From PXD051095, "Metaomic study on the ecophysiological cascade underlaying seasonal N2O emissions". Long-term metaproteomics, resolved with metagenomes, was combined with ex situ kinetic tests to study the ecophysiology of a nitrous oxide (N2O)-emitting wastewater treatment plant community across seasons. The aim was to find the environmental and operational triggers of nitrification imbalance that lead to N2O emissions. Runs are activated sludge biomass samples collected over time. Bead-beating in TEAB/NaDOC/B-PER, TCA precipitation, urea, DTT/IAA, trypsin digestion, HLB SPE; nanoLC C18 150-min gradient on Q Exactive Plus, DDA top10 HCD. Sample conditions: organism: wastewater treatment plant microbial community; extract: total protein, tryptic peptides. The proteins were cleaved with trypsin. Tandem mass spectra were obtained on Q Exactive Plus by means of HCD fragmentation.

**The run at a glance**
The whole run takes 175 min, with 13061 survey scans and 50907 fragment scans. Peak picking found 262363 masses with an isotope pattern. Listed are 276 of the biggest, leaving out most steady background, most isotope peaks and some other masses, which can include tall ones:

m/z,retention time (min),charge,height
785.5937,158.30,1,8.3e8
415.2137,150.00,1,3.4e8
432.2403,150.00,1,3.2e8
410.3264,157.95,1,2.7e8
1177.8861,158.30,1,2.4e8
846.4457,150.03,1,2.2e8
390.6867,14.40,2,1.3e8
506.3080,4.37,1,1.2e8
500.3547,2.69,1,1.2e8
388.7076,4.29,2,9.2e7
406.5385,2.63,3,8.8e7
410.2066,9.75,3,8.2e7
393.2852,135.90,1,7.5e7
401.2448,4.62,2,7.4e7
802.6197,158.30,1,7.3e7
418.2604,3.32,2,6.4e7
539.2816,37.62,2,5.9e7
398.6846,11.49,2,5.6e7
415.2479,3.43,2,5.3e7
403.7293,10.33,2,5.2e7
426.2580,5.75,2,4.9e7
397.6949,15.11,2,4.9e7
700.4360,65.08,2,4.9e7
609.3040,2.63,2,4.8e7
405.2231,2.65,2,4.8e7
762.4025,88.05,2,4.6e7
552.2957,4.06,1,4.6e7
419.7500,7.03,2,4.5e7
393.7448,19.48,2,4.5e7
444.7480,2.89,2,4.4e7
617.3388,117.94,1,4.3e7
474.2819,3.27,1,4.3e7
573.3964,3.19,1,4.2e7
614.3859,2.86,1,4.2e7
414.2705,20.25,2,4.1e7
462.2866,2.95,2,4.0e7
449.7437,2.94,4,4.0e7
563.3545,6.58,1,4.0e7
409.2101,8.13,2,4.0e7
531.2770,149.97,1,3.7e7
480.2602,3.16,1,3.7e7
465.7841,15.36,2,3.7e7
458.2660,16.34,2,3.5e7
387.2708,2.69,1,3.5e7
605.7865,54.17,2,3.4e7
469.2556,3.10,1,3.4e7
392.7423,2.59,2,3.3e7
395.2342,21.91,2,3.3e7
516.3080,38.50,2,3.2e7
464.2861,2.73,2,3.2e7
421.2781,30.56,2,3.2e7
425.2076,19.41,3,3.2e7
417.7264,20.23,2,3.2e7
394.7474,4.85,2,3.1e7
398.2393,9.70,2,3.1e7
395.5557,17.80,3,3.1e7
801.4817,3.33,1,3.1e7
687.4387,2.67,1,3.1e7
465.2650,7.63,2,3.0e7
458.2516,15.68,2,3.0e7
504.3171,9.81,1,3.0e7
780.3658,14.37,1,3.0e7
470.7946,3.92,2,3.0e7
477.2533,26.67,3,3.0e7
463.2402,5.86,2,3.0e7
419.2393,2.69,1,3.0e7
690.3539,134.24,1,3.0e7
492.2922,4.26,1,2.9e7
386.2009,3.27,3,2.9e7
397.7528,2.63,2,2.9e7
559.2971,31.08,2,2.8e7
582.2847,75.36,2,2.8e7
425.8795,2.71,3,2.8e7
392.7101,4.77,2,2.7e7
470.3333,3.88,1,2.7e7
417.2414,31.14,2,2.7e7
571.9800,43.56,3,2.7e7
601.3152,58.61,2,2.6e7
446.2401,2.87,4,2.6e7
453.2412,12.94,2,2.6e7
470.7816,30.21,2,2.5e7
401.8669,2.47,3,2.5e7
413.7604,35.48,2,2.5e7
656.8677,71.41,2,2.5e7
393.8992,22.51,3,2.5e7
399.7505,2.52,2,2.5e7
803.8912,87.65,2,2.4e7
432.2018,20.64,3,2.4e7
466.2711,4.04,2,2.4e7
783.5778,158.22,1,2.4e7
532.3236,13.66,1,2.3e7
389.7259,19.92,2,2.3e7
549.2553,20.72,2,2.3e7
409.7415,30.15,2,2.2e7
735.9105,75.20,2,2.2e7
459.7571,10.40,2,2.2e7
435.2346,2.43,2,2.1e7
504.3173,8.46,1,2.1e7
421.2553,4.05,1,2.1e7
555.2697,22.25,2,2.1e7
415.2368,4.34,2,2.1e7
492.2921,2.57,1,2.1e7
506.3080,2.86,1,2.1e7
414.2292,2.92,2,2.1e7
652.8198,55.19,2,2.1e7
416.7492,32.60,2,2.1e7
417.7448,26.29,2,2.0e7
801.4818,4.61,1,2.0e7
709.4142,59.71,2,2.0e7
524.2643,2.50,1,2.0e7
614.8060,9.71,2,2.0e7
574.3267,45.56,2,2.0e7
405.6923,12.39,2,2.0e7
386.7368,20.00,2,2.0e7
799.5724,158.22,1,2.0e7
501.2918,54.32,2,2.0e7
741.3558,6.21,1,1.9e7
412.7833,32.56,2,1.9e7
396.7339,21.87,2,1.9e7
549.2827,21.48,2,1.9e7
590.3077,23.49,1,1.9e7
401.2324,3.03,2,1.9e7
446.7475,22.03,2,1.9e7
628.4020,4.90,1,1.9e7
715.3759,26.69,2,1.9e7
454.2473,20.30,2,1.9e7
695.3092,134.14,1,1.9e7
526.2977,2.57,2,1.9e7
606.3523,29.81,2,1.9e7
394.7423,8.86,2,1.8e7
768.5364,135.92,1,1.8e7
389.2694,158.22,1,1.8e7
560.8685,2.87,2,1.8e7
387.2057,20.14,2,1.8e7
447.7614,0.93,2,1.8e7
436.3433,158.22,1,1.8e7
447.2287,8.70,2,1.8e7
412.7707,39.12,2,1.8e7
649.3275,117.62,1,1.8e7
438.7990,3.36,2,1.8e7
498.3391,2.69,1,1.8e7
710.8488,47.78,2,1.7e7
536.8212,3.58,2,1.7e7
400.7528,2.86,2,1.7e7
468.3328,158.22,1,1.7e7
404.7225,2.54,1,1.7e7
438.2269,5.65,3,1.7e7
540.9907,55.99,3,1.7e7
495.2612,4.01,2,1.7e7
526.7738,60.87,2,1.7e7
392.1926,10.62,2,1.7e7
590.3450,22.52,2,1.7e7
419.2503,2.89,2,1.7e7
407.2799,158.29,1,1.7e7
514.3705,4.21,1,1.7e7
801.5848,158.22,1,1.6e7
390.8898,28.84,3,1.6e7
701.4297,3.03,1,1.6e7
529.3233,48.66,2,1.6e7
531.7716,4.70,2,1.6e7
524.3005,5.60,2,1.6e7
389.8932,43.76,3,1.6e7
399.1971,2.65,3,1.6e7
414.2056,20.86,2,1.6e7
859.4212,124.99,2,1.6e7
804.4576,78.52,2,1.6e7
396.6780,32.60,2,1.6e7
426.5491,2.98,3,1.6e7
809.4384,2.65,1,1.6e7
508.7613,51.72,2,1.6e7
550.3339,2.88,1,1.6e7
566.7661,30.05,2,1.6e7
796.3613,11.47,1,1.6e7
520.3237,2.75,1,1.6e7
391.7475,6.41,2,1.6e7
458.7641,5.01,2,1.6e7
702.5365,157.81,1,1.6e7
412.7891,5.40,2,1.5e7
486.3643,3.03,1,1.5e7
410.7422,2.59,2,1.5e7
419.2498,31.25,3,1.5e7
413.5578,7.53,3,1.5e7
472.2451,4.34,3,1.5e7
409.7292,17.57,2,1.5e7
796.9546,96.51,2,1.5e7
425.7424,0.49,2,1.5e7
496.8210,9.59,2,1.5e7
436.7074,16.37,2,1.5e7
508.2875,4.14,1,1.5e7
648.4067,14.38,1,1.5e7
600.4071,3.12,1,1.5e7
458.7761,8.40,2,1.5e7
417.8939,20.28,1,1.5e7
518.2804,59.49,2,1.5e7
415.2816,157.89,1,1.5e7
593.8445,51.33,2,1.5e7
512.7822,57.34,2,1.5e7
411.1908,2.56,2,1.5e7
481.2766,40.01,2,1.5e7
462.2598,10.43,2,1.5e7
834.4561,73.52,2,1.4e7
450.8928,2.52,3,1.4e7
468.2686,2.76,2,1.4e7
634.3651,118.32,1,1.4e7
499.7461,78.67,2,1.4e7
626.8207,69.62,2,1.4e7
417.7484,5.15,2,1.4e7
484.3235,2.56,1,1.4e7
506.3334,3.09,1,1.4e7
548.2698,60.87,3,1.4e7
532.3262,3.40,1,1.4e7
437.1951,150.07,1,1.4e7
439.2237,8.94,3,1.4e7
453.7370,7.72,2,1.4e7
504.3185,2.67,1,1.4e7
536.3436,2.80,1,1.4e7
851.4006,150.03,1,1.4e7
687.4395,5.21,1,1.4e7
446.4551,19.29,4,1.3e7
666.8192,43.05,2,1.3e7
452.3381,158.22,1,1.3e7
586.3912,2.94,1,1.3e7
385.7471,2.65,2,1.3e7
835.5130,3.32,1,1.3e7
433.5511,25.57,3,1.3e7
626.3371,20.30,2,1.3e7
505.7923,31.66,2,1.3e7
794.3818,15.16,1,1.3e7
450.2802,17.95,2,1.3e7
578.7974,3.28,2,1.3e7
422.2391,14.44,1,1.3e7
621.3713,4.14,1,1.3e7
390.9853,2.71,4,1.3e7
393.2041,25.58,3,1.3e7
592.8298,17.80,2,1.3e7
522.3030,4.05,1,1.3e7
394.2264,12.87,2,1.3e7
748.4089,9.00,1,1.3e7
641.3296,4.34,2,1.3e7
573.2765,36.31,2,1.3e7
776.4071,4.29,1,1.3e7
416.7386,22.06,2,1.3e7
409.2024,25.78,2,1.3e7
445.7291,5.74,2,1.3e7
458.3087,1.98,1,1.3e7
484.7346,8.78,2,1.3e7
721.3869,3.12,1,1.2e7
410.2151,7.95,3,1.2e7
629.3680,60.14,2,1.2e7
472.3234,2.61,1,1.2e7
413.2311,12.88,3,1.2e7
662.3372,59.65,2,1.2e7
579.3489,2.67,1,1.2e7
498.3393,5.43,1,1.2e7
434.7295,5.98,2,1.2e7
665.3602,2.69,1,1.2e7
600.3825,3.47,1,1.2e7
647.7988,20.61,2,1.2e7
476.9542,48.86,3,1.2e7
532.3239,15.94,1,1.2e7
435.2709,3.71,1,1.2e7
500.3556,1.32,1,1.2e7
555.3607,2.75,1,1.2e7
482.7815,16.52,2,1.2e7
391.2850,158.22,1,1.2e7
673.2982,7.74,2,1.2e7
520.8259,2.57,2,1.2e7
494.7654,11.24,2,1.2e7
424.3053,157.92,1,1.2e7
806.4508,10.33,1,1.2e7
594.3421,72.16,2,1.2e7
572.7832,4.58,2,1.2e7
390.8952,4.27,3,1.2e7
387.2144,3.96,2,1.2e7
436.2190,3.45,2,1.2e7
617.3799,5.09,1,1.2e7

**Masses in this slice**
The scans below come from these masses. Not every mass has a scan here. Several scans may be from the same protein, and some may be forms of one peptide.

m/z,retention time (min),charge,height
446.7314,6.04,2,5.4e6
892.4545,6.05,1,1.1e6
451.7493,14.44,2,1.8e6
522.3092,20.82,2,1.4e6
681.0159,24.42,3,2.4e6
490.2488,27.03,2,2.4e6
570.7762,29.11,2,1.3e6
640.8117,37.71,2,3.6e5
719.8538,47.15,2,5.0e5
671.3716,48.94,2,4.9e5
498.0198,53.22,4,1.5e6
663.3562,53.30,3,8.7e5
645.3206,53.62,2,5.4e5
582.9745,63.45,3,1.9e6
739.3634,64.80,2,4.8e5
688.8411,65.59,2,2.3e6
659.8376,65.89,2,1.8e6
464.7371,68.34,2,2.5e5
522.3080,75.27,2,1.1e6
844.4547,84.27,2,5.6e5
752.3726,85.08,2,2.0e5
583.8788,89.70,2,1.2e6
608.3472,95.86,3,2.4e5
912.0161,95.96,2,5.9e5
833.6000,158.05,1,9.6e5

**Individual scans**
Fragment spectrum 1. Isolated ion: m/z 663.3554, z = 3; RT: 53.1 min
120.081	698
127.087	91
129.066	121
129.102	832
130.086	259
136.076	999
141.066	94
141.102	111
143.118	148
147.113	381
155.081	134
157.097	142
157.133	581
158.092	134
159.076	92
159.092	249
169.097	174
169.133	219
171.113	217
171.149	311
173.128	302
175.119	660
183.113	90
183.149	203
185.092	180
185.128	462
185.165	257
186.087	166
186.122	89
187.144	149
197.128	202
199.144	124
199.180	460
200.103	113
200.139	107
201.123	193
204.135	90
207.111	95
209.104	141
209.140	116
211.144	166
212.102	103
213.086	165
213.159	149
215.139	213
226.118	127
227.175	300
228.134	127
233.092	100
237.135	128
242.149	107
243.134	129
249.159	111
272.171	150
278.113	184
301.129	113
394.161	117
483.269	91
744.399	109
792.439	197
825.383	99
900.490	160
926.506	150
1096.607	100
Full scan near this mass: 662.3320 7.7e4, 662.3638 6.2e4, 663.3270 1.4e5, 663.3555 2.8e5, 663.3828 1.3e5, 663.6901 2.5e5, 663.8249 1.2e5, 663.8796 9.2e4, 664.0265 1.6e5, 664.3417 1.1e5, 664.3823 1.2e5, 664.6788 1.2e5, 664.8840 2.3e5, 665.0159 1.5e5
Suggested sequence: LAIENDVHAVGVSSLAAGHK
Estimated probability: 0.75
Protein: Methylmalonyl-CoA mutase (ACCUM_4111, A0A5S4EMK9, Candidatus Accumulibacter), if the peptide is right
Peak annotations: 147.113 -> y1 +K, 483.269 -> y5, 926.506 -> y10, 1096.607 -> y12 +AV, 185.128 -> b2 +LA, 129.102 -> y1-H2O, 130.086 -> y1-NH3, 744.399 -> b15-H2O++, 157.133 -> a2

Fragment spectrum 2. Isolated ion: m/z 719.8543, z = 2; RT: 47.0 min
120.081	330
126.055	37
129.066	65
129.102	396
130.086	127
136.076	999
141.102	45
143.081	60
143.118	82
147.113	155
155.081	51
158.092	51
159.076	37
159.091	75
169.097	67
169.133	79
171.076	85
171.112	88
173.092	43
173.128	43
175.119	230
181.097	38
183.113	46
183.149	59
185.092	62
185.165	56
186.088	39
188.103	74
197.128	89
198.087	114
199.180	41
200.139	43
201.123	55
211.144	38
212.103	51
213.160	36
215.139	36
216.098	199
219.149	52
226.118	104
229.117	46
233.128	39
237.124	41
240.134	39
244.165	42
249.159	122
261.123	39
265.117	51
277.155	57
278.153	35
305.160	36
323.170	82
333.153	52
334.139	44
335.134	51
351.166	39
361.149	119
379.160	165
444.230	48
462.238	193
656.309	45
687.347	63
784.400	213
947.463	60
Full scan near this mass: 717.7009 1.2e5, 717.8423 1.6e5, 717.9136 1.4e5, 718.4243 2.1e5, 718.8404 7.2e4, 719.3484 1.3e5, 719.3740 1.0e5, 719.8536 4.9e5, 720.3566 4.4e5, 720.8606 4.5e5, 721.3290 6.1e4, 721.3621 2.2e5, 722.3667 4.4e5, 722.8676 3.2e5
Suggested sequence: NTYIYPPQPSMK
Estimated probability: 0.99
Protein: a variant or close relative of Methylmalonyl-CoA mutase (ACCUM_4111, A0A5S4EMK9, Candidatus Accumulibacter)
Peak annotations: 147.113 -> y1 +K, 278.153 -> y2 +M, 462.238 -> y4 +PS, 687.347 -> y6 +PQ, 784.400 -> y7 +P, 947.463 -> y8 +Y, 216.098 -> b2 +NT, 379.160 -> b3 +Y, 129.102 -> y1-H2O, 130.086 -> y1-NH3, 261.123 -> y2-NH3, 444.230 -> y4-H2O, 198.087 -> b2-H2O, 361.149 -> b3-H2O, 188.103 -> a2, 351.166 -> a3, 185.092 -> int PS, 226.118 -> int PQ, 237.124 -> int TY-CO, 249.159 -> int YI-CO, 265.117 -> int TY, 277.155 -> int YI, 323.170 -> int PPQ, 136.076 -> Y immonium

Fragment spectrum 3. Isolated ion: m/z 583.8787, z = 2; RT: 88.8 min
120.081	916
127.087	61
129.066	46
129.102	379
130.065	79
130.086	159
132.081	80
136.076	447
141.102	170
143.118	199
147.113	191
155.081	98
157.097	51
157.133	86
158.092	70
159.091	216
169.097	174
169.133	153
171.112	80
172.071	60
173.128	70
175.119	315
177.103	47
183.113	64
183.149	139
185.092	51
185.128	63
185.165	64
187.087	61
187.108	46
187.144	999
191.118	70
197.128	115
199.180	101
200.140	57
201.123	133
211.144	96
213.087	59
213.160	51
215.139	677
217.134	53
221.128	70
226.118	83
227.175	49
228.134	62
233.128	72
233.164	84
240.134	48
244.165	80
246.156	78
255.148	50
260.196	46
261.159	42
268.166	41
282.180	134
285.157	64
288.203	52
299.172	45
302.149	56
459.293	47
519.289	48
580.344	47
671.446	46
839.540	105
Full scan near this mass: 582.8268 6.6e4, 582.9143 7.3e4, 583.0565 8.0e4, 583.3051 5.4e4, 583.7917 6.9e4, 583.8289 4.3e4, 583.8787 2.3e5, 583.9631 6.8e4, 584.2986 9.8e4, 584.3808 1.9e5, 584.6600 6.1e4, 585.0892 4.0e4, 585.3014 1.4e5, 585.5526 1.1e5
Suggested sequence: TLLPALVQALK
Estimated probability: 0.99
Protein: Methylmalonyl-CoA mutase (ACCUM_4111, A0A5S4EMK9, Candidatus Accumulibacter)
Peak annotations: 147.113 -> y1 +K, 260.196 -> y2 +L, 459.293 -> y4 +QA, 671.446 -> y6 +LV, 839.540 -> y8 +PA, 215.139 -> b2 +TL, 129.102 -> y1-H2O, 130.086 -> y1-NH3, 197.128 -> b2-H2O, 187.144 -> a2, 282.180 -> int LPA, 299.172 -> int VQA, 580.344 -> int PALVQA

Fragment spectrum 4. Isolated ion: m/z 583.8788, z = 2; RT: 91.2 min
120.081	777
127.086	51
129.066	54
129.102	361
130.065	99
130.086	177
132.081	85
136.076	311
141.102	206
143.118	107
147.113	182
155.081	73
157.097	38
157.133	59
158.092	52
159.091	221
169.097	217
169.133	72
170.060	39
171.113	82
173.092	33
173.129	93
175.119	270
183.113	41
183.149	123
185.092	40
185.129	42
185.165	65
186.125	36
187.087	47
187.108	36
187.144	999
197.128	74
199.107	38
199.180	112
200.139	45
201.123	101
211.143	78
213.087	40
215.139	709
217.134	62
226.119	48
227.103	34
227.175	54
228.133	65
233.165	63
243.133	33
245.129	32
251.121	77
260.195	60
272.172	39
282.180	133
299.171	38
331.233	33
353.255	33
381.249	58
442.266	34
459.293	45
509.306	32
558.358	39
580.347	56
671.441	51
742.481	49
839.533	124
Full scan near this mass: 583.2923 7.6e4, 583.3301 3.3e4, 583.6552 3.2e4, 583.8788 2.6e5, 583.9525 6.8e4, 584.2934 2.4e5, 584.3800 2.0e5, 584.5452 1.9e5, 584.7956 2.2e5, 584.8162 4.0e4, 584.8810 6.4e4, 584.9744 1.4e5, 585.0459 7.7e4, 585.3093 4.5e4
Same precursor as scan 3, but 2 min later. Recurring here: scan 3's b2, y1, y2, y4, y6 and y8.
Suggested sequence: TLLPALVQALK
Estimated probability: 0.99
Protein: Methylmalonyl-CoA mutase (ACCUM_4111, A0A5S4EMK9, Candidatus Accumulibacter)
Peak annotations: 147.113 -> y1 +K, 260.195 -> y2 +L, 331.233 -> y3 +A, 459.293 -> y4 +Q, 558.358 -> y5 +V, 671.441 -> y6 +L, 742.481 -> y7 +A, 839.533 -> y8 +P, 215.139 -> b2 +TL, 129.102 -> y1-H2O, 130.086 -> y1-NH3, 442.266 -> y4-NH3, 197.128 -> b2-H2O, 187.144 -> a2, 282.180 -> int LPA, 299.171 -> int VQA, 381.249 -> int PALV, 509.306 -> int PALVQ, 580.347 -> int PALVQA

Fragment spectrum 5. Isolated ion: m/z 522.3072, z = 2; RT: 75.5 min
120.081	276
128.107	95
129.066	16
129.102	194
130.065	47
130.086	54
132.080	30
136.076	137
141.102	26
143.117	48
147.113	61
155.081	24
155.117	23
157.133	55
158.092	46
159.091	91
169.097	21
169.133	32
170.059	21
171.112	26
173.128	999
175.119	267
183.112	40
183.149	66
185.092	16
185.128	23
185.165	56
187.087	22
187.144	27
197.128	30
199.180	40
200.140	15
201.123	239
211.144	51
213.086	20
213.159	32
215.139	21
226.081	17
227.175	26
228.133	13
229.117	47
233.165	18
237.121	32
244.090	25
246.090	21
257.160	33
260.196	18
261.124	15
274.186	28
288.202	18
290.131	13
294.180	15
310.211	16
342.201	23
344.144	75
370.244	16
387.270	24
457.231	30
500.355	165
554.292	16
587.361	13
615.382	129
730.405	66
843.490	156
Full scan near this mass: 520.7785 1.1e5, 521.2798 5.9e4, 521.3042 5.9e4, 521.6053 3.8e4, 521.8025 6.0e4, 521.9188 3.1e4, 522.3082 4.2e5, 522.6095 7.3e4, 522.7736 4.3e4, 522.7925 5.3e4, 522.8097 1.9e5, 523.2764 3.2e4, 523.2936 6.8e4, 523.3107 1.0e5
Suggested sequence: TVIDDLLVR
Estimated probability: 0.98
Protein: a variant or close relative of ATP synthase gamma chain (atpG, A0A5S4ENL9, Candidatus Accumulibacter)
Peak annotations: 175.119 -> y1 +R, 274.186 -> y2 +V, 387.270 -> y3 +L, 500.355 -> y4 +L, 615.382 -> y5 +D, 730.405 -> y6 +D, 843.490 -> y7 +I, 201.123 -> b2 +TV, 158.092 -> y1-NH3, 257.160 -> y2-NH3, 370.244 -> y3-NH3, 183.112 -> b2-H2O, 173.128 -> a2, 185.165 -> int VI-CO, 199.180 -> int LL-CO, 213.159 -> int VI, 227.175 -> int LL, 229.117 -> int ID, 342.201 -> int DLL, 344.144 -> int IDD, 457.231 -> int IDDL

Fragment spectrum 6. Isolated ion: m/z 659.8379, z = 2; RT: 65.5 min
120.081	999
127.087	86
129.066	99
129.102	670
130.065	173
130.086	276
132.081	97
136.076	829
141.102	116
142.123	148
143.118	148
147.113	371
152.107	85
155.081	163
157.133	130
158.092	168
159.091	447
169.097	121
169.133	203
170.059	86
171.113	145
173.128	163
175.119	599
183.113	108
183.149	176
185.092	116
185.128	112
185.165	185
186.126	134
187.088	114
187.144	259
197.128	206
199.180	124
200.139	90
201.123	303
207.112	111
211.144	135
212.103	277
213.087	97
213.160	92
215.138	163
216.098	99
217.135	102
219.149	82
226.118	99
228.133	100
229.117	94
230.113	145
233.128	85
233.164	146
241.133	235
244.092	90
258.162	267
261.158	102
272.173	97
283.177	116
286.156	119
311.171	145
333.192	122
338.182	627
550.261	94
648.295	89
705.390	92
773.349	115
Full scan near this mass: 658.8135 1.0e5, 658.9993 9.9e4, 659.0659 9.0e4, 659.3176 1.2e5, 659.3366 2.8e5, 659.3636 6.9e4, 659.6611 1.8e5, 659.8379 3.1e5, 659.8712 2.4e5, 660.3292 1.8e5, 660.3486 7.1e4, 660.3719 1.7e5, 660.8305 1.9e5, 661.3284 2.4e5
Suggested sequence: LTQDLVDEAWK as its M+1 isotope
Estimated probability: 0.65
Protein: Methylmalonyl-CoA mutase (ACCUM_4111, A0A5S4EMK9, Candidatus Accumulibacter), if the peptide is right
Peak annotations: 147.113 -> y1 +K, 333.192 -> y2 +W, 648.295 -> y5 +DEA, 215.138 -> b2 +LT, 129.102 -> y1-H2O, 130.086 -> y1-NH3, 197.128 -> b2-H2O, 187.144 -> a2, 159.091 -> W immonium

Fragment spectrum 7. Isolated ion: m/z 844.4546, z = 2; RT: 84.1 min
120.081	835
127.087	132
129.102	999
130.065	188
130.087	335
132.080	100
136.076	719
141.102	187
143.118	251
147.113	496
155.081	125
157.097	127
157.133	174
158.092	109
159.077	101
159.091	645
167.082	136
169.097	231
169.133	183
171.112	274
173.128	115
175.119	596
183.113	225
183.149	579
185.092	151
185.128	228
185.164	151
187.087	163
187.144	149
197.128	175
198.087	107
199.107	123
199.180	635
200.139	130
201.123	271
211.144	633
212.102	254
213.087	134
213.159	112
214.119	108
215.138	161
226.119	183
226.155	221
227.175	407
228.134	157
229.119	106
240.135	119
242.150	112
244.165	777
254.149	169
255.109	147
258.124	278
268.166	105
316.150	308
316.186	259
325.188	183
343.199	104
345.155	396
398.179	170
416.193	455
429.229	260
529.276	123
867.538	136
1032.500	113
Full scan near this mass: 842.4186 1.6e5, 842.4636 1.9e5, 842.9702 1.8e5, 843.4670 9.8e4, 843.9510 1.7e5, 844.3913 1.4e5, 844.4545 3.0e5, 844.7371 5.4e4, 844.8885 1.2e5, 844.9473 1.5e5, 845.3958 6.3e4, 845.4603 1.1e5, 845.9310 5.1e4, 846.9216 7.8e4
Suggested sequence: IISDIIGYTAQHMPK as its M+1 isotope
Estimated probability: 0.40
Protein: a variant or close relative of Methylmalonyl-CoA mutase (ACCUM_4111, A0A5S4EMK9, Candidatus Accumulibacter), if the peptide is right
Peak annotations: 147.113 -> y1 +K, 244.165 -> y2 +P, 1032.500 -> y9, 227.175 -> b2 +II, 429.229 -> b4 +SD, 129.102 -> y1-H2O, 130.087 -> y1-NH3, 226.155 -> y2-H2O, 199.180 -> a2, 316.150 -> int ISD, 136.076 -> Y immonium

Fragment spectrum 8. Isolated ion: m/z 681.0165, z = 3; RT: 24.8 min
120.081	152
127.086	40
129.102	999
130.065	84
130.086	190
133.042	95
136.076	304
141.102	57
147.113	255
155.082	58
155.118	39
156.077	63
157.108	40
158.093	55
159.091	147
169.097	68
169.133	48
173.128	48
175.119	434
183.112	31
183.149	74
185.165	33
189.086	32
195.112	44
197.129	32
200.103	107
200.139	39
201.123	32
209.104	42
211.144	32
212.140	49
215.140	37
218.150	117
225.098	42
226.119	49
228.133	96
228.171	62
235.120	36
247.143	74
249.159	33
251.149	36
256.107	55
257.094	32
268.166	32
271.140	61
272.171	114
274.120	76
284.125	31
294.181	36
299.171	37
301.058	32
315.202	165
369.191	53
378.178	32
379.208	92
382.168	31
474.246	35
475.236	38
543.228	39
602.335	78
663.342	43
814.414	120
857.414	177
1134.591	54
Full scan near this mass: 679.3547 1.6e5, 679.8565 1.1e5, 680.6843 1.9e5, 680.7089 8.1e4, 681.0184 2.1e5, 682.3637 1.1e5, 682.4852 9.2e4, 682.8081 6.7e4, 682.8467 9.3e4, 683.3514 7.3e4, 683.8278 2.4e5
Suggested sequence: KVQAAQYVASHPGEVC[+57.0215]PAK as its M+1 isotope
Estimated probability: 0.90
Protein: Alkyl hydroperoxide reductase C (ACCUM_3620, A0A5S4ENM8, Candidatus Accumulibacter)
Peak annotations: 147.113 -> y1 +K, 218.150 -> y2 +A, 315.202 -> y3 +P, 475.236 -> y4 +C[+57.0215], 857.414 -> y8, 228.171 -> b2 +KV, 129.102 -> y1-H2O, 130.086 -> y1-NH3, 200.139 -> y2-H2O, 201.123 -> y2-NH3, 211.144 -> b2-NH3, 271.140 -> int QAA, 284.125 -> int PGE, 299.171 -> int VQA, 133.042 -> C(cam) immonium, 136.076 -> Y immonium

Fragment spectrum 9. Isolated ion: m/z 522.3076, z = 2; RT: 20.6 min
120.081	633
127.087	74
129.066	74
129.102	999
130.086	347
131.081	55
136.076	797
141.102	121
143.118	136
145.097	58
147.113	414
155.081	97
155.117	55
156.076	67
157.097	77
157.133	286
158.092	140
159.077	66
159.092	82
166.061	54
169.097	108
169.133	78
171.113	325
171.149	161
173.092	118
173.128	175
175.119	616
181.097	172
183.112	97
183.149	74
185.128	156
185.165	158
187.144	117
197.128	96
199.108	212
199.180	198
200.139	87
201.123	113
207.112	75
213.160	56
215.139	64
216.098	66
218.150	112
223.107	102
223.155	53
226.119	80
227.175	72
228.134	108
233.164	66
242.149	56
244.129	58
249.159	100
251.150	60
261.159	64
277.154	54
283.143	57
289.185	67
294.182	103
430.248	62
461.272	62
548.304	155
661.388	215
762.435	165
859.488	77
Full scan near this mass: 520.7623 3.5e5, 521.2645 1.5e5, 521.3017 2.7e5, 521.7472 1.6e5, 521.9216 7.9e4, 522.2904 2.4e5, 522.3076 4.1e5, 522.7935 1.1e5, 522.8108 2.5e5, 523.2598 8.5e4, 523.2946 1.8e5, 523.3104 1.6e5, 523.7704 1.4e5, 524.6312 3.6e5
Suggested sequence: IAPTLSTAAAK
Estimated probability: 0.99
Protein: Cell envelope biogenesis protein OmpA (CRU78_20135, A0A6A7RYV6, Candidatus Accumulibacter)
Peak annotations: 147.113 -> y1 +K, 218.150 -> y2 +A, 289.185 -> y3 +A, 461.272 -> y5 +TA, 548.304 -> y6 +S, 661.388 -> y7 +L, 762.435 -> y8 +T, 859.488 -> y9 +P, 430.248 -> y9++, 185.128 -> b2 +IA, 129.102 -> y1-H2O, 130.086 -> y1-NH3, 200.139 -> y2-H2O, 201.123 -> y2-NH3, 157.133 -> a2, 226.119 -> int TAA-H2O, 244.129 -> int TAA

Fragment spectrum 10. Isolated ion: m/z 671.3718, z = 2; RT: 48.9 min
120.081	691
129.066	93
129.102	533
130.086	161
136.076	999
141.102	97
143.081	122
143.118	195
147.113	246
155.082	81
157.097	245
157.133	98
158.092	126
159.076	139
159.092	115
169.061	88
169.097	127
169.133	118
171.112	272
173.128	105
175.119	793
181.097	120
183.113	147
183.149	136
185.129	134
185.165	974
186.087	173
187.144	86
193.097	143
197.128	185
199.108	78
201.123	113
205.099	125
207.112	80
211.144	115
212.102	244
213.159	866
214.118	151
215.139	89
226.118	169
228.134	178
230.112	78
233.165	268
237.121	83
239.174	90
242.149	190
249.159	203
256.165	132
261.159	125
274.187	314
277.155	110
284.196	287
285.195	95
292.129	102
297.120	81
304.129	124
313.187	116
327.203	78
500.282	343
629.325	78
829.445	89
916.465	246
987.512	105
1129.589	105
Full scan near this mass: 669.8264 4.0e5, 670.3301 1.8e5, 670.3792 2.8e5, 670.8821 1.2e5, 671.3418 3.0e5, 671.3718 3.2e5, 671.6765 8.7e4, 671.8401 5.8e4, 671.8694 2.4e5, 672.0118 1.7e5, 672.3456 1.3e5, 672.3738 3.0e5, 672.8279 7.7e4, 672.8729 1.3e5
Suggested sequence: VLAAASSLEPEVR
Estimated probability: 0.99
Protein: Large ribosomal subunit protein uL18 (rplR, A0A5S4EL05, Candidatus Accumulibacter)
Peak annotations: 175.119 -> y1 +R, 274.187 -> y2 +V, 500.282 -> y4 +PE, 629.325 -> y5 +E, 829.445 -> y7 +SL, 916.465 -> y8 +S, 987.512 -> y9 +A, 1129.589 -> y11 +AA, 213.159 -> b2 +VL, 284.196 -> b3 +A, 158.092 -> y1-NH3, 185.165 -> a2, 212.102 -> int AAS-H2O, 214.118 -> int AAA, 230.112 -> int AAS, 256.165 -> int LAA, 327.203 -> int LAAA

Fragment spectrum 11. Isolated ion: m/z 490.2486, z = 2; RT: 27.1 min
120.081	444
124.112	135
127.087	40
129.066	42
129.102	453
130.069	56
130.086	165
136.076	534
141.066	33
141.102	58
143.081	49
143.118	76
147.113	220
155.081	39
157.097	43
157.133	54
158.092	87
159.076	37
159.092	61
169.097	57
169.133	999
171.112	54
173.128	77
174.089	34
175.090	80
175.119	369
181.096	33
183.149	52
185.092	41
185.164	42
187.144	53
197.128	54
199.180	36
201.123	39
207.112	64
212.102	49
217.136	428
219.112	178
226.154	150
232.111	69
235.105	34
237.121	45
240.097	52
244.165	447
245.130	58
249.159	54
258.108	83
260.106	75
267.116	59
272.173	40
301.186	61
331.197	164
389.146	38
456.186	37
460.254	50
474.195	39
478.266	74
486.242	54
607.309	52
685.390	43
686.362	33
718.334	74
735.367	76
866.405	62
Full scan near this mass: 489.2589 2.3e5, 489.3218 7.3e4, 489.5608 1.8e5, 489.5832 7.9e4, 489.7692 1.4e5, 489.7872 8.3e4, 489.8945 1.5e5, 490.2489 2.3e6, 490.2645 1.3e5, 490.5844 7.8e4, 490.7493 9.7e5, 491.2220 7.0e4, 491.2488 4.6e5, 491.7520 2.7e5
Suggested sequence: IMQEFSPK
Estimated probability: 0.99
Protein: Methylmalonyl-CoA mutase (ACCUM_4111, A0A5S4EMK9, Candidatus Accumulibacter)
Peak annotations: 147.113 -> y1 +K, 244.165 -> y2 +P, 331.197 -> y3 +S, 478.266 -> y4 +F, 607.309 -> y5 +E, 735.367 -> y6 +Q, 866.405 -> y7 +M, 245.130 -> b2 +IM, 129.102 -> y1-H2O, 130.086 -> y1-NH3, 226.154 -> y2-H2O, 460.254 -> y4-H2O, 217.136 -> a2, 389.146 -> int MQE, 120.081 -> F immonium

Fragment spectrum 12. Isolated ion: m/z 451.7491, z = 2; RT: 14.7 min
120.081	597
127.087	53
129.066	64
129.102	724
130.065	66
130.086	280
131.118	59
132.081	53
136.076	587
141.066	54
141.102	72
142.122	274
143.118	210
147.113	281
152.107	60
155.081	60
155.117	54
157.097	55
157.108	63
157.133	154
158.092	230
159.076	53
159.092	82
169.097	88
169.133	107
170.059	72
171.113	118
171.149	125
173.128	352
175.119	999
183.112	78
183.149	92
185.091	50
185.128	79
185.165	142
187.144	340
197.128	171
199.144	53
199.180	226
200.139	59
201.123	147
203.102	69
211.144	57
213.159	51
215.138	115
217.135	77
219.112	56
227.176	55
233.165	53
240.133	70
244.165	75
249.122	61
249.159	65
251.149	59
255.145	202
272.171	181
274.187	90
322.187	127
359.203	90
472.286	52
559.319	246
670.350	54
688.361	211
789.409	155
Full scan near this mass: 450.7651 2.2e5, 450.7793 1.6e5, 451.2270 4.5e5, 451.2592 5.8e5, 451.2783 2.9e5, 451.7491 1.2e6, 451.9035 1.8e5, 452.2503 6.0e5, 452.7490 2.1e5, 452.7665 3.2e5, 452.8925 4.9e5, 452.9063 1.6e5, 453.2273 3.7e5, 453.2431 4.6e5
Suggested sequence: ITESLSPR
Estimated probability: 0.99
Protein: ADP/GDP-polyphosphate phosphotransferase (ACCUM_0686, A0A5S4ETJ6, Candidatus Accumulibacter)
Peak annotations: 175.119 -> y1 +R, 272.171 -> y2 +P, 359.203 -> y3 +S, 472.286 -> y4 +L, 559.319 -> y5 +S, 688.361 -> y6 +E, 789.409 -> y7 +T, 215.138 -> b2 +IT, 157.108 -> y1-H2O, 158.092 -> y1-NH3, 255.145 -> y2-NH3, 670.350 -> y6-H2O, 197.128 -> b2-H2O, 187.144 -> a2

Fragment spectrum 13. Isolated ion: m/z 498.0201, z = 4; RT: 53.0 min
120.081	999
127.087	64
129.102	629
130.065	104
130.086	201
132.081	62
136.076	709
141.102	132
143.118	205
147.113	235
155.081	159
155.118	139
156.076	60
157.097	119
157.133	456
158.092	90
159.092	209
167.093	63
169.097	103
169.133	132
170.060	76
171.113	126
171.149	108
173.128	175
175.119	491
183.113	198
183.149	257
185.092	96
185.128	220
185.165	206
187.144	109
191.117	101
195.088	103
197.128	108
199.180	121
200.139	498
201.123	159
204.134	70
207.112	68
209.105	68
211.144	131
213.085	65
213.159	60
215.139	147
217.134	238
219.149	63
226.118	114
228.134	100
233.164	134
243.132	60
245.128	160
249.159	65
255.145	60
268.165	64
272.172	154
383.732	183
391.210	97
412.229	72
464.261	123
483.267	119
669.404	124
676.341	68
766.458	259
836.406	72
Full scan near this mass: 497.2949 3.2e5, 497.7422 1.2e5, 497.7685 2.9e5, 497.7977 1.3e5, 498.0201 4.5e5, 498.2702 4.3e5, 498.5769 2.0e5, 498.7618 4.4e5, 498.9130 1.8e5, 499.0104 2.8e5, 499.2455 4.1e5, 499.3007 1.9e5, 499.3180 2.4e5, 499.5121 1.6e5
Suggested sequence: LAIENDVHAVGVSSLAAGHK as its M+1 isotope
Estimated probability: 0.60
Protein: Methylmalonyl-CoA mutase (ACCUM_4111, A0A5S4EMK9, Candidatus Accumulibacter), if the peptide is right
Peak annotations: 147.113 -> y1 +K, 412.229 -> y4 +AGH, 483.267 -> y5 +A, 185.128 -> b2 +LA, 129.102 -> y1-H2O, 130.086 -> y1-NH3, 157.133 -> a2

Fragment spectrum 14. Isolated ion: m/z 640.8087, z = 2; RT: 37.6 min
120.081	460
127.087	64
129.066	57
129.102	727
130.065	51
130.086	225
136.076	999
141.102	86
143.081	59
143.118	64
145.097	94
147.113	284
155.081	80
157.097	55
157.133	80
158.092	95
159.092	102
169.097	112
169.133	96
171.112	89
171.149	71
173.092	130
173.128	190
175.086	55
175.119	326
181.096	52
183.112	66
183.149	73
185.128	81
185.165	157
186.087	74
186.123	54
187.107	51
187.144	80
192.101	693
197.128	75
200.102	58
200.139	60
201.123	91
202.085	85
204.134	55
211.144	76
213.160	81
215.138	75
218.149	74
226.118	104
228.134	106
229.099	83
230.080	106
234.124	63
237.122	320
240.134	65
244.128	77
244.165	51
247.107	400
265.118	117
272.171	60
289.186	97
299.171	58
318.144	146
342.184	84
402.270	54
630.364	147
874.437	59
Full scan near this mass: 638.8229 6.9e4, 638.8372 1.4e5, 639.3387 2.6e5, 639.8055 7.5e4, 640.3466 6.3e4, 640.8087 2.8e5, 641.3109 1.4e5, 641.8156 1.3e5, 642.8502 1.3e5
Suggested sequence: YTAADEPMLAAK
Estimated probability: 0.90
Protein: Cytochrome C (CRU78_12795, A0A6A7RV72, Candidatus Accumulibacter)
Peak annotations: 147.113 -> y1 +K, 218.149 -> y2 +A, 289.186 -> y3 +A, 402.270 -> y4 +L, 630.364 -> y6 +PM, 874.437 -> y8 +DE, 265.118 -> b2 +YT, 129.102 -> y1-H2O, 130.086 -> y1-NH3, 200.139 -> y2-H2O, 201.123 -> y2-NH3, 247.107 -> b2-H2O, 318.144 -> b3-H2O, 237.122 -> a2, 226.118 -> int TAA-H2O, 244.128 -> int TAA, 342.184 -> int PML, 136.076 -> Y immonium

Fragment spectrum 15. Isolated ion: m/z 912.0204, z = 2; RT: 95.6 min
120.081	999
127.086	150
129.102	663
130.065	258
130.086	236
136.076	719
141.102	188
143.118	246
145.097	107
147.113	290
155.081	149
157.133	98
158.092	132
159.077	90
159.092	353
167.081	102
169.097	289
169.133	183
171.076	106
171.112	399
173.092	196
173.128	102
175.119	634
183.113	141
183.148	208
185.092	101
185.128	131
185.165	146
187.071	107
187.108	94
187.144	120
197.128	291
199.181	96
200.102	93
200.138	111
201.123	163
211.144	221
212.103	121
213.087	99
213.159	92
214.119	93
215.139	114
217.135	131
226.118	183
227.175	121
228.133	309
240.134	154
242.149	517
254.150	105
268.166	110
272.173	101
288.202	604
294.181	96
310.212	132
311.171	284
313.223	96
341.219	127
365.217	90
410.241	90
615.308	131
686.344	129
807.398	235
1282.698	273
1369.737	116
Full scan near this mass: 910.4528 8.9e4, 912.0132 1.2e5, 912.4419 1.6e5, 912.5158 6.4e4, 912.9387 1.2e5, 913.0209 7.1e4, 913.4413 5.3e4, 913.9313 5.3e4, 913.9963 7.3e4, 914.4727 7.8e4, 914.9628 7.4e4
Suggested sequence: LGAVLSPATTLLAPDDLR
Estimated probability: 0.99
Protein: Acetyl-coenzyme A synthetase (ACCUM_2200, A0A5S4ERJ8, Candidatus Accumulibacter)
Peak annotations: 175.119 -> y1 +R, 288.202 -> y2 +L, 615.308 -> y5 +PDD, 686.344 -> y6 +A, 1282.698 -> y12, 1369.737 -> y13 +S, 171.112 -> b2 +LG, 242.149 -> b3 +A, 341.219 -> b4 +V, 158.092 -> y1-NH3, 143.118 -> a2, 313.223 -> a4, 228.133 -> int GAV

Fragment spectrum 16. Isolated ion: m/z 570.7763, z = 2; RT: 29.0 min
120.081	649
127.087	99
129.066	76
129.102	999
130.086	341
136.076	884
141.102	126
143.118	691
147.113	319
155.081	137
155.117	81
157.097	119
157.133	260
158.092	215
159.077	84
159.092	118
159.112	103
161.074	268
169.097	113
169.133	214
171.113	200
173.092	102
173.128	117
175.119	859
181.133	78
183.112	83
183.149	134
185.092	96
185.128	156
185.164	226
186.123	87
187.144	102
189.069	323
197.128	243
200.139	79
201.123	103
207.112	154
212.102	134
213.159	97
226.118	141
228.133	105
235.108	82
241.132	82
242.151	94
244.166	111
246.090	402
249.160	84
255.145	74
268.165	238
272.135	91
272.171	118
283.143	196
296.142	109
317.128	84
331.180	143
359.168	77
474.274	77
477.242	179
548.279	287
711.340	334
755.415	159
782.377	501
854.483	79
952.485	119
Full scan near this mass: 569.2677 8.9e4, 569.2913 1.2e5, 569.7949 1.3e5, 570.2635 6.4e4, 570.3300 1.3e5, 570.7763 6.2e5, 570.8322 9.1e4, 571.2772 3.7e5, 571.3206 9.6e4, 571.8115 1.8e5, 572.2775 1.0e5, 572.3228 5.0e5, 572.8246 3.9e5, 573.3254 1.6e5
Suggested sequence: GMGLAYATSNR
Estimated probability: 0.99
Protein: Aldehyde ferredoxin oxidoreductase (E4Q23_13555, A0ABX1TWN7, Candidatus Accumulibacter)
Peak annotations: 175.119 -> y1 +R, 477.242 -> y4 +TSN, 548.279 -> y5 +A, 711.340 -> y6 +Y, 782.377 -> y7 +A, 952.485 -> y9 +GL, 189.069 -> b2 +GM, 246.090 -> b3 +G, 158.092 -> y1-NH3, 272.135 -> y2-NH3, 161.074 -> a2, 242.151 -> int GLA, 136.076 -> Y immonium

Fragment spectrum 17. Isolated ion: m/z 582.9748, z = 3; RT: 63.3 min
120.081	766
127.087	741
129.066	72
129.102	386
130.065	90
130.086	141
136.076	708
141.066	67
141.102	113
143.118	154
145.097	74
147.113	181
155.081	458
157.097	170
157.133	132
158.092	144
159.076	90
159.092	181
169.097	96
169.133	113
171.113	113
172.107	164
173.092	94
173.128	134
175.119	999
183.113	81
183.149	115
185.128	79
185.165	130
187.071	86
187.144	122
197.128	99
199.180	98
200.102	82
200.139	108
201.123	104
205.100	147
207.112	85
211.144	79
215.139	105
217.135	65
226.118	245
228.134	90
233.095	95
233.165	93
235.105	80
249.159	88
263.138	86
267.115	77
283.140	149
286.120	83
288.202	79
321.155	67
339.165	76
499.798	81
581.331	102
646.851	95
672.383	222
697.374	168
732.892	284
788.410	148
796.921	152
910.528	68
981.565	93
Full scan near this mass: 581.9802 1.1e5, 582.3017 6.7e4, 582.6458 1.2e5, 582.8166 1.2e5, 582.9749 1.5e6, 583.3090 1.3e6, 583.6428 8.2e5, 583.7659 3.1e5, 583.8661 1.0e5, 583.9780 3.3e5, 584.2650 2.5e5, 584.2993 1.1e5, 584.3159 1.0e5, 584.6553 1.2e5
Suggested sequence: GPQATMYAVRPWTIR
Estimated probability: 0.99
Protein: Methylmalonyl-CoA mutase (ACCUM_4111, A0A5S4EMK9, Candidatus Accumulibacter)
Peak annotations: 175.119 -> y1 +R, 288.202 -> y2 +I, 672.383 -> y5 +PWT, 499.798 -> y8++ +AVR, 581.331 -> y9++ +Y, 646.851 -> y10++ +M, 697.374 -> y11++ +T, 732.892 -> y12++ +A, 796.921 -> y13++ +Q, 155.081 -> b2 +GP, 283.140 -> b3 +Q, 158.092 -> y1-NH3, 910.528 -> y7-NH3, 981.565 -> y8-NH3, 788.410 -> y13-NH3++, 127.087 -> a2, 143.118 -> int AV-CO, 145.097 -> int AT-CO, 171.113 -> int AV, 172.107 -> int QA-CO, 173.092 -> int AT, 187.144 -> int TI-CO, 197.128 -> int TI-H2O, 200.102 -> int QA, 205.100 -> int TM-CO, 207.112 -> int YA-CO, 215.139 -> int TI, 226.118 -> int PQ, 233.095 -> int TM, 235.105 -> int YA, 136.076 -> Y immonium, 159.092 -> W immonium

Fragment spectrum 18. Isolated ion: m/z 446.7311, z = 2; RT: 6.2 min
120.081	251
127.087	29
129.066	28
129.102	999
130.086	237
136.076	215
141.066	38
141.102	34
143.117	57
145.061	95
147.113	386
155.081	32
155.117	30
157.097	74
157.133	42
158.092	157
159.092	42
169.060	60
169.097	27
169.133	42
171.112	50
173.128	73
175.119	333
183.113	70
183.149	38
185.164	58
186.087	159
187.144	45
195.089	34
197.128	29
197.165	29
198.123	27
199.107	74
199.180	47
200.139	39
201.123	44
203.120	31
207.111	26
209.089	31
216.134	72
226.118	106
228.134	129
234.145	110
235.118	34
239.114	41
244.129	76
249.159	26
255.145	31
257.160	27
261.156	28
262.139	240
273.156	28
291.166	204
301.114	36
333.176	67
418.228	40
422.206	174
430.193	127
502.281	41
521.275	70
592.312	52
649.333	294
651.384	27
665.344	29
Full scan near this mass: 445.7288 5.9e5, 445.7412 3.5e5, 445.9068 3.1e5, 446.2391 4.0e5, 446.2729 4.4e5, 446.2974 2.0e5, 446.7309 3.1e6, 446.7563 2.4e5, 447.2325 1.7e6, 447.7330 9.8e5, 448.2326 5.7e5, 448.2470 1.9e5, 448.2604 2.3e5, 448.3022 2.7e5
Suggested sequence: SGVGAVMGSK
Estimated probability: 0.99
Protein: Aldehyde ferredoxin oxidoreductase (E4Q23_13555, A0ABX1TWN7, Candidatus Accumulibacter)
Peak annotations: 147.113 -> y1 +K, 234.145 -> y2 +S, 291.166 -> y3 +G, 422.206 -> y4 +M, 521.275 -> y5 +V, 592.312 -> y6 +A, 649.333 -> y7 +G, 145.061 -> b2 +SG, 244.129 -> b3 +V, 129.102 -> y1-H2O, 130.086 -> y1-NH3, 273.156 -> y3-H2O, 226.118 -> b3-H2O, 216.134 -> a3, 228.134 -> int VGA

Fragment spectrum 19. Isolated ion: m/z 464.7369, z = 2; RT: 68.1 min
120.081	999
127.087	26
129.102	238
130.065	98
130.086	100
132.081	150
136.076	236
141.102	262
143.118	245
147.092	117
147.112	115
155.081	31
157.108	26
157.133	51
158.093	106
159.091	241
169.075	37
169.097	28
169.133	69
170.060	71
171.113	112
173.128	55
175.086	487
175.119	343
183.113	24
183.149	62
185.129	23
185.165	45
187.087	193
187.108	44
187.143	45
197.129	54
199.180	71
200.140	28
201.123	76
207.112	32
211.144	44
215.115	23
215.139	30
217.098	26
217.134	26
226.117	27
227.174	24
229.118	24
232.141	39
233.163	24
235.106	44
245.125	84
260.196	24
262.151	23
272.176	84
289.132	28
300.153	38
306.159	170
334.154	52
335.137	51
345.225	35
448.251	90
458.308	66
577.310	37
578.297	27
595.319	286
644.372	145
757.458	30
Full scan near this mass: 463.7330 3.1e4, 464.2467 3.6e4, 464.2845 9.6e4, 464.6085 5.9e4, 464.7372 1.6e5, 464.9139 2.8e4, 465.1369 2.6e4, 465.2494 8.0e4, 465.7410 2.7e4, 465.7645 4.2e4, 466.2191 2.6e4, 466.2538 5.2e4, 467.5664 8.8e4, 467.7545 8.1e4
Suggested sequence: FWFSVSR
Estimated probability: 0.85
Protein: ADP/GDP-polyphosphate phosphotransferase (ppk2, A0A6A7RWM7, Candidatus Accumulibacter)
Peak annotations: 175.119 -> y1 +R, 262.151 -> y2 +S, 448.251 -> y4 +SV, 595.319 -> y5 +F, 334.154 -> b2 +FW, 157.108 -> y1-H2O, 158.093 -> y1-NH3, 245.125 -> y2-NH3, 577.310 -> y5-H2O, 578.297 -> y5-NH3, 306.159 -> a2, 120.081 -> F immonium, 159.091 -> W immonium

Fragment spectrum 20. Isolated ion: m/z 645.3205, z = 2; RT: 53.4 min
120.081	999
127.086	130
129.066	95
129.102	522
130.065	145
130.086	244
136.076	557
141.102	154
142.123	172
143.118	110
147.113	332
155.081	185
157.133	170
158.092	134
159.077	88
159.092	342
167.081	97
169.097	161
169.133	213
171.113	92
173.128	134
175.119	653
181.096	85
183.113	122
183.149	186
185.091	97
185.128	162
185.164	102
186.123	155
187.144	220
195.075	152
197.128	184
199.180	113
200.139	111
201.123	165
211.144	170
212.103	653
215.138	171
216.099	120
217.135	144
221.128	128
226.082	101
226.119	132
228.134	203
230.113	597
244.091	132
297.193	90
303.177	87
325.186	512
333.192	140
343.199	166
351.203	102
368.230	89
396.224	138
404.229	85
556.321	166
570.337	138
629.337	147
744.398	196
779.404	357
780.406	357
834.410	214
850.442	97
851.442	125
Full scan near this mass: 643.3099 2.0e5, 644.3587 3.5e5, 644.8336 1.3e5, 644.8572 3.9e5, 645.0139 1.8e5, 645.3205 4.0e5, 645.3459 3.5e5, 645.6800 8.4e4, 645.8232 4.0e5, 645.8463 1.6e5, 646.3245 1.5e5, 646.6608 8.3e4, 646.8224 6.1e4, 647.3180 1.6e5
Suggested sequence: LTQDLADEAWK
Estimated probability: 0.98
Protein: a variant or close relative of Methylmalonyl-CoA mutase (ACCUM_4111, A0A5S4EMK9, Candidatus Accumulibacter)
Peak annotations: 147.113 -> y1 +K, 333.192 -> y2 +W, 404.229 -> y3 +A, 215.138 -> b2 +LT, 343.199 -> b3 +Q, 129.102 -> y1-H2O, 130.086 -> y1-NH3, 197.128 -> b2-H2O, 325.186 -> b3-H2O, 187.144 -> a2, 159.092 -> W immonium

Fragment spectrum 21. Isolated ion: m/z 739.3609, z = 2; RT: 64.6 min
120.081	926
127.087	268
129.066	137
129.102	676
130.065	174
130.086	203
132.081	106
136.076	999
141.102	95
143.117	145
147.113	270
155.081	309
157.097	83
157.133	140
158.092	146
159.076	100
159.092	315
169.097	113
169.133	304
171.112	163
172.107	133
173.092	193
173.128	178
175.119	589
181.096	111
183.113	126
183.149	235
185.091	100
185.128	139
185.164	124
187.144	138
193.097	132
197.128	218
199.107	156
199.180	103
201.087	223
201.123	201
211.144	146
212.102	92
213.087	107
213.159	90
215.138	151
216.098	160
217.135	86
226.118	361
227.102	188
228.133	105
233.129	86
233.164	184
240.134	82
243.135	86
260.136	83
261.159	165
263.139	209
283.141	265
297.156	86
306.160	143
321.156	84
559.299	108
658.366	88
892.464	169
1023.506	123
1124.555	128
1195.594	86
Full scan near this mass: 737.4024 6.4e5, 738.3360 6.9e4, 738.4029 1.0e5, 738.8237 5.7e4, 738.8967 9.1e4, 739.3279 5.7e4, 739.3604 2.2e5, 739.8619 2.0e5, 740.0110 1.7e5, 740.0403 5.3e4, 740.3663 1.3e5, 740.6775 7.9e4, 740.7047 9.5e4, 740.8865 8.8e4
Suggested sequence: GPQATMYAVRPWT
Estimated probability: 0.85
Protein: Methylmalonyl-CoA mutase (ACCUM_4111, A0A5S4EMK9, Candidatus Accumulibacter)
Peak annotations: 559.299 -> y4, 658.366 -> y5 +V, 892.464 -> y7 +YA, 1023.506 -> y8 +M, 1124.555 -> y9 +T, 1195.594 -> y10 +A, 155.081 -> b2 +GP, 283.141 -> b3 +Q, 127.087 -> a2, 297.156 -> int PQA, 136.076 -> Y immonium, 159.092 -> W immonium

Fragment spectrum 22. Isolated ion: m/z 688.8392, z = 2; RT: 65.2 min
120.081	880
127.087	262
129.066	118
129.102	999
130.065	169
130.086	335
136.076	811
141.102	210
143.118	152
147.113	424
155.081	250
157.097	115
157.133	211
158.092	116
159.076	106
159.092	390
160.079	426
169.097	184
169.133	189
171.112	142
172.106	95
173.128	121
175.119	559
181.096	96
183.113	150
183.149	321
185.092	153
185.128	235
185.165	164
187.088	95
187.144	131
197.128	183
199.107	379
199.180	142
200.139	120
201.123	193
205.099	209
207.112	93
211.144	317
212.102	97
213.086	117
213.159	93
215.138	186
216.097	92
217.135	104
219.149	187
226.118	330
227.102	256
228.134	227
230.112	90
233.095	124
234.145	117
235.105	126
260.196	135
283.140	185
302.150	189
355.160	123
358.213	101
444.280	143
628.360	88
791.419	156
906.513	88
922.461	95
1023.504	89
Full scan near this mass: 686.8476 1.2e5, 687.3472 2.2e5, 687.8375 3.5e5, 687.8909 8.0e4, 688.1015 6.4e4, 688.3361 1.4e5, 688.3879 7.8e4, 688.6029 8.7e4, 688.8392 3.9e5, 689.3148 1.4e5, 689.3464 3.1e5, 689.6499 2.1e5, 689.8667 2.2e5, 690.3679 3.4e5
Compared with scan 21, the neutral mass is about 101.04 Da lighter. Shared peaks include that scan's b2 and b3. Shifted by that mass: scan 21's y7 to 791.419 (y6 here), y8 to 922.461 (y7 here), y9 to 1023.504 (y8 here).
Suggested sequence: GPQATMYAVRPW
Estimated probability: 0.90
Protein: Methylmalonyl-CoA mutase (ACCUM_4111, A0A5S4EMK9, Candidatus Accumulibacter)
Peak annotations: 205.099 -> y1 +W, 302.150 -> y2 +P, 628.360 -> y5 +AVR, 791.419 -> y6 +Y, 922.461 -> y7 +M, 1023.504 -> y8 +T, 155.081 -> b2 +GP, 283.140 -> b3 +Q, 187.088 -> y1-H2O, 127.087 -> a2, 136.076 -> Y immonium, 159.092 -> W immonium

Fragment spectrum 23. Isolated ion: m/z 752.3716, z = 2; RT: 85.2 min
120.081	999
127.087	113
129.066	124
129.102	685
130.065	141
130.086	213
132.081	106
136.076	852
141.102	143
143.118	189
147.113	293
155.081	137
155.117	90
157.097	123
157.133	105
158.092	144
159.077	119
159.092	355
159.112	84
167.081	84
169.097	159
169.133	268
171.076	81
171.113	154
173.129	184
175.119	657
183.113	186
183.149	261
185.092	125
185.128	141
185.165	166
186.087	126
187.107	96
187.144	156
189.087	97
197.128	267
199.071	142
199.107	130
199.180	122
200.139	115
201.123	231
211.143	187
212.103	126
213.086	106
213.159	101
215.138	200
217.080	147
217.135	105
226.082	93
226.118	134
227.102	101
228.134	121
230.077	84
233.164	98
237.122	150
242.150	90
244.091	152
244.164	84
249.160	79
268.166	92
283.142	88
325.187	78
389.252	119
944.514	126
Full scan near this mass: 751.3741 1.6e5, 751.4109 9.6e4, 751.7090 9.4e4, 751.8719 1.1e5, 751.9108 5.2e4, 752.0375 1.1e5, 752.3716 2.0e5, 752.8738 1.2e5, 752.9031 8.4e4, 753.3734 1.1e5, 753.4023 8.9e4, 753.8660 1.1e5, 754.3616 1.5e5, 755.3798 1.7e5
Suggested sequence: unidentified

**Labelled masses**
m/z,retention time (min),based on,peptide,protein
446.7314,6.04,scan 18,SGVGAVMGSK,Aldehyde ferredoxin oxidoreductase (A0ABX1TWN7)
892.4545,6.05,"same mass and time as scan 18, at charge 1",SGVGAVMGSK,Aldehyde ferredoxin oxidoreductase (A0ABX1TWN7)
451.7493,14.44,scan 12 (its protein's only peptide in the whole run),ITESLSPR,ADP/GDP-polyphosphate phosphotransferase (A0A5S4ETJ6) (rests on one peptide)
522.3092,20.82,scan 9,IAPTLSTAAAK,Cell envelope biogenesis protein OmpA (A0A6A7RYV6)
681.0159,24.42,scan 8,KVQAAQYVASHPGEVC[+57.0215]PAK as its M+1 isotope,Alkyl hydroperoxide reductase C (A0A5S4ENM8)
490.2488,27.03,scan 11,IMQEFSPK,Methylmalonyl-CoA mutase (A0A5S4EMK9)
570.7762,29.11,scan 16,GMGLAYATSNR,Aldehyde ferredoxin oxidoreductase (A0ABX1TWN7)
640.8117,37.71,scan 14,YTAADEPMLAAK,Cytochrome C (A0A6A7RV72)
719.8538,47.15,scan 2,NTYIYPPQPSMK,a variant or close relative of Methylmalonyl-CoA mutase (A0A5S4EMK9)
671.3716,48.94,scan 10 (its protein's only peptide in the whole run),VLAAASSLEPEVR,rplR (rests on one peptide)
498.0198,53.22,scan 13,LAIENDVHAVGVSSLAAGHK as its M+1 isotope (uncertain),"Methylmalonyl-CoA mutase (A0A5S4EMK9), if the peptide is right"
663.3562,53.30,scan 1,LAIENDVHAVGVSSLAAGHK (uncertain),"Methylmalonyl-CoA mutase (A0A5S4EMK9), if the peptide is right"
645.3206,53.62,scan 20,LTQDLADEAWK,a variant or close relative of Methylmalonyl-CoA mutase (A0A5S4EMK9)
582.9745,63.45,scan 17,GPQATMYAVRPWTIR,Methylmalonyl-CoA mutase (A0A5S4EMK9)
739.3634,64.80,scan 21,GPQATMYAVRPWT,Methylmalonyl-CoA mutase (A0A5S4EMK9)
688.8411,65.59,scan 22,GPQATMYAVRPW,Methylmalonyl-CoA mutase (A0A5S4EMK9)
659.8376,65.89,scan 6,LTQDLVDEAWK as its M+1 isotope (uncertain),"Methylmalonyl-CoA mutase (A0A5S4EMK9), if the peptide is right"
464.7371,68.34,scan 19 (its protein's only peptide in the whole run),FWFSVSR,ppk2 (rests on one peptide)
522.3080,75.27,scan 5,TVIDDLLVR,a variant or close relative of atpG
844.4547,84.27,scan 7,IISDIIGYTAQHMPK as its M+1 isotope (only a guess),"a variant or close relative of Methylmalonyl-CoA mutase (A0A5S4EMK9), if the peptide is right"
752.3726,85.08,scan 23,not assigned,-
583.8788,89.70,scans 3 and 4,TLLPALVQALK,Methylmalonyl-CoA mutase (A0A5S4EMK9)
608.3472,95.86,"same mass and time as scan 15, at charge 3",LGAVLSPATTLLAPDDLR,Acetyl-coenzyme A synthetase (A0A5S4ERJ8)
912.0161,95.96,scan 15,LGAVLSPATTLLAPDDLR,Acetyl-coenzyme A synthetase (A0A5S4ERJ8)
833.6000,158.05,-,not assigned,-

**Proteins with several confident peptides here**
- Scans 2, 3, 4, 11, 17, 20, 21 and 22: 7 peptides of Methylmalonyl-CoA mutase (ACCUM_4111, A0A5S4EMK9, Candidatus Accumulibacter) or of its close relatives. Scans 1, 6, 7 and 13 may belong here too.
- Scans 16 and 18: 2 peptides of Aldehyde ferredoxin oxidoreductase (E4Q23_13555, A0ABX1TWN7, Candidatus Accumulibacter). These scans cover residues 186-195 and 450-460 of its 615 residues.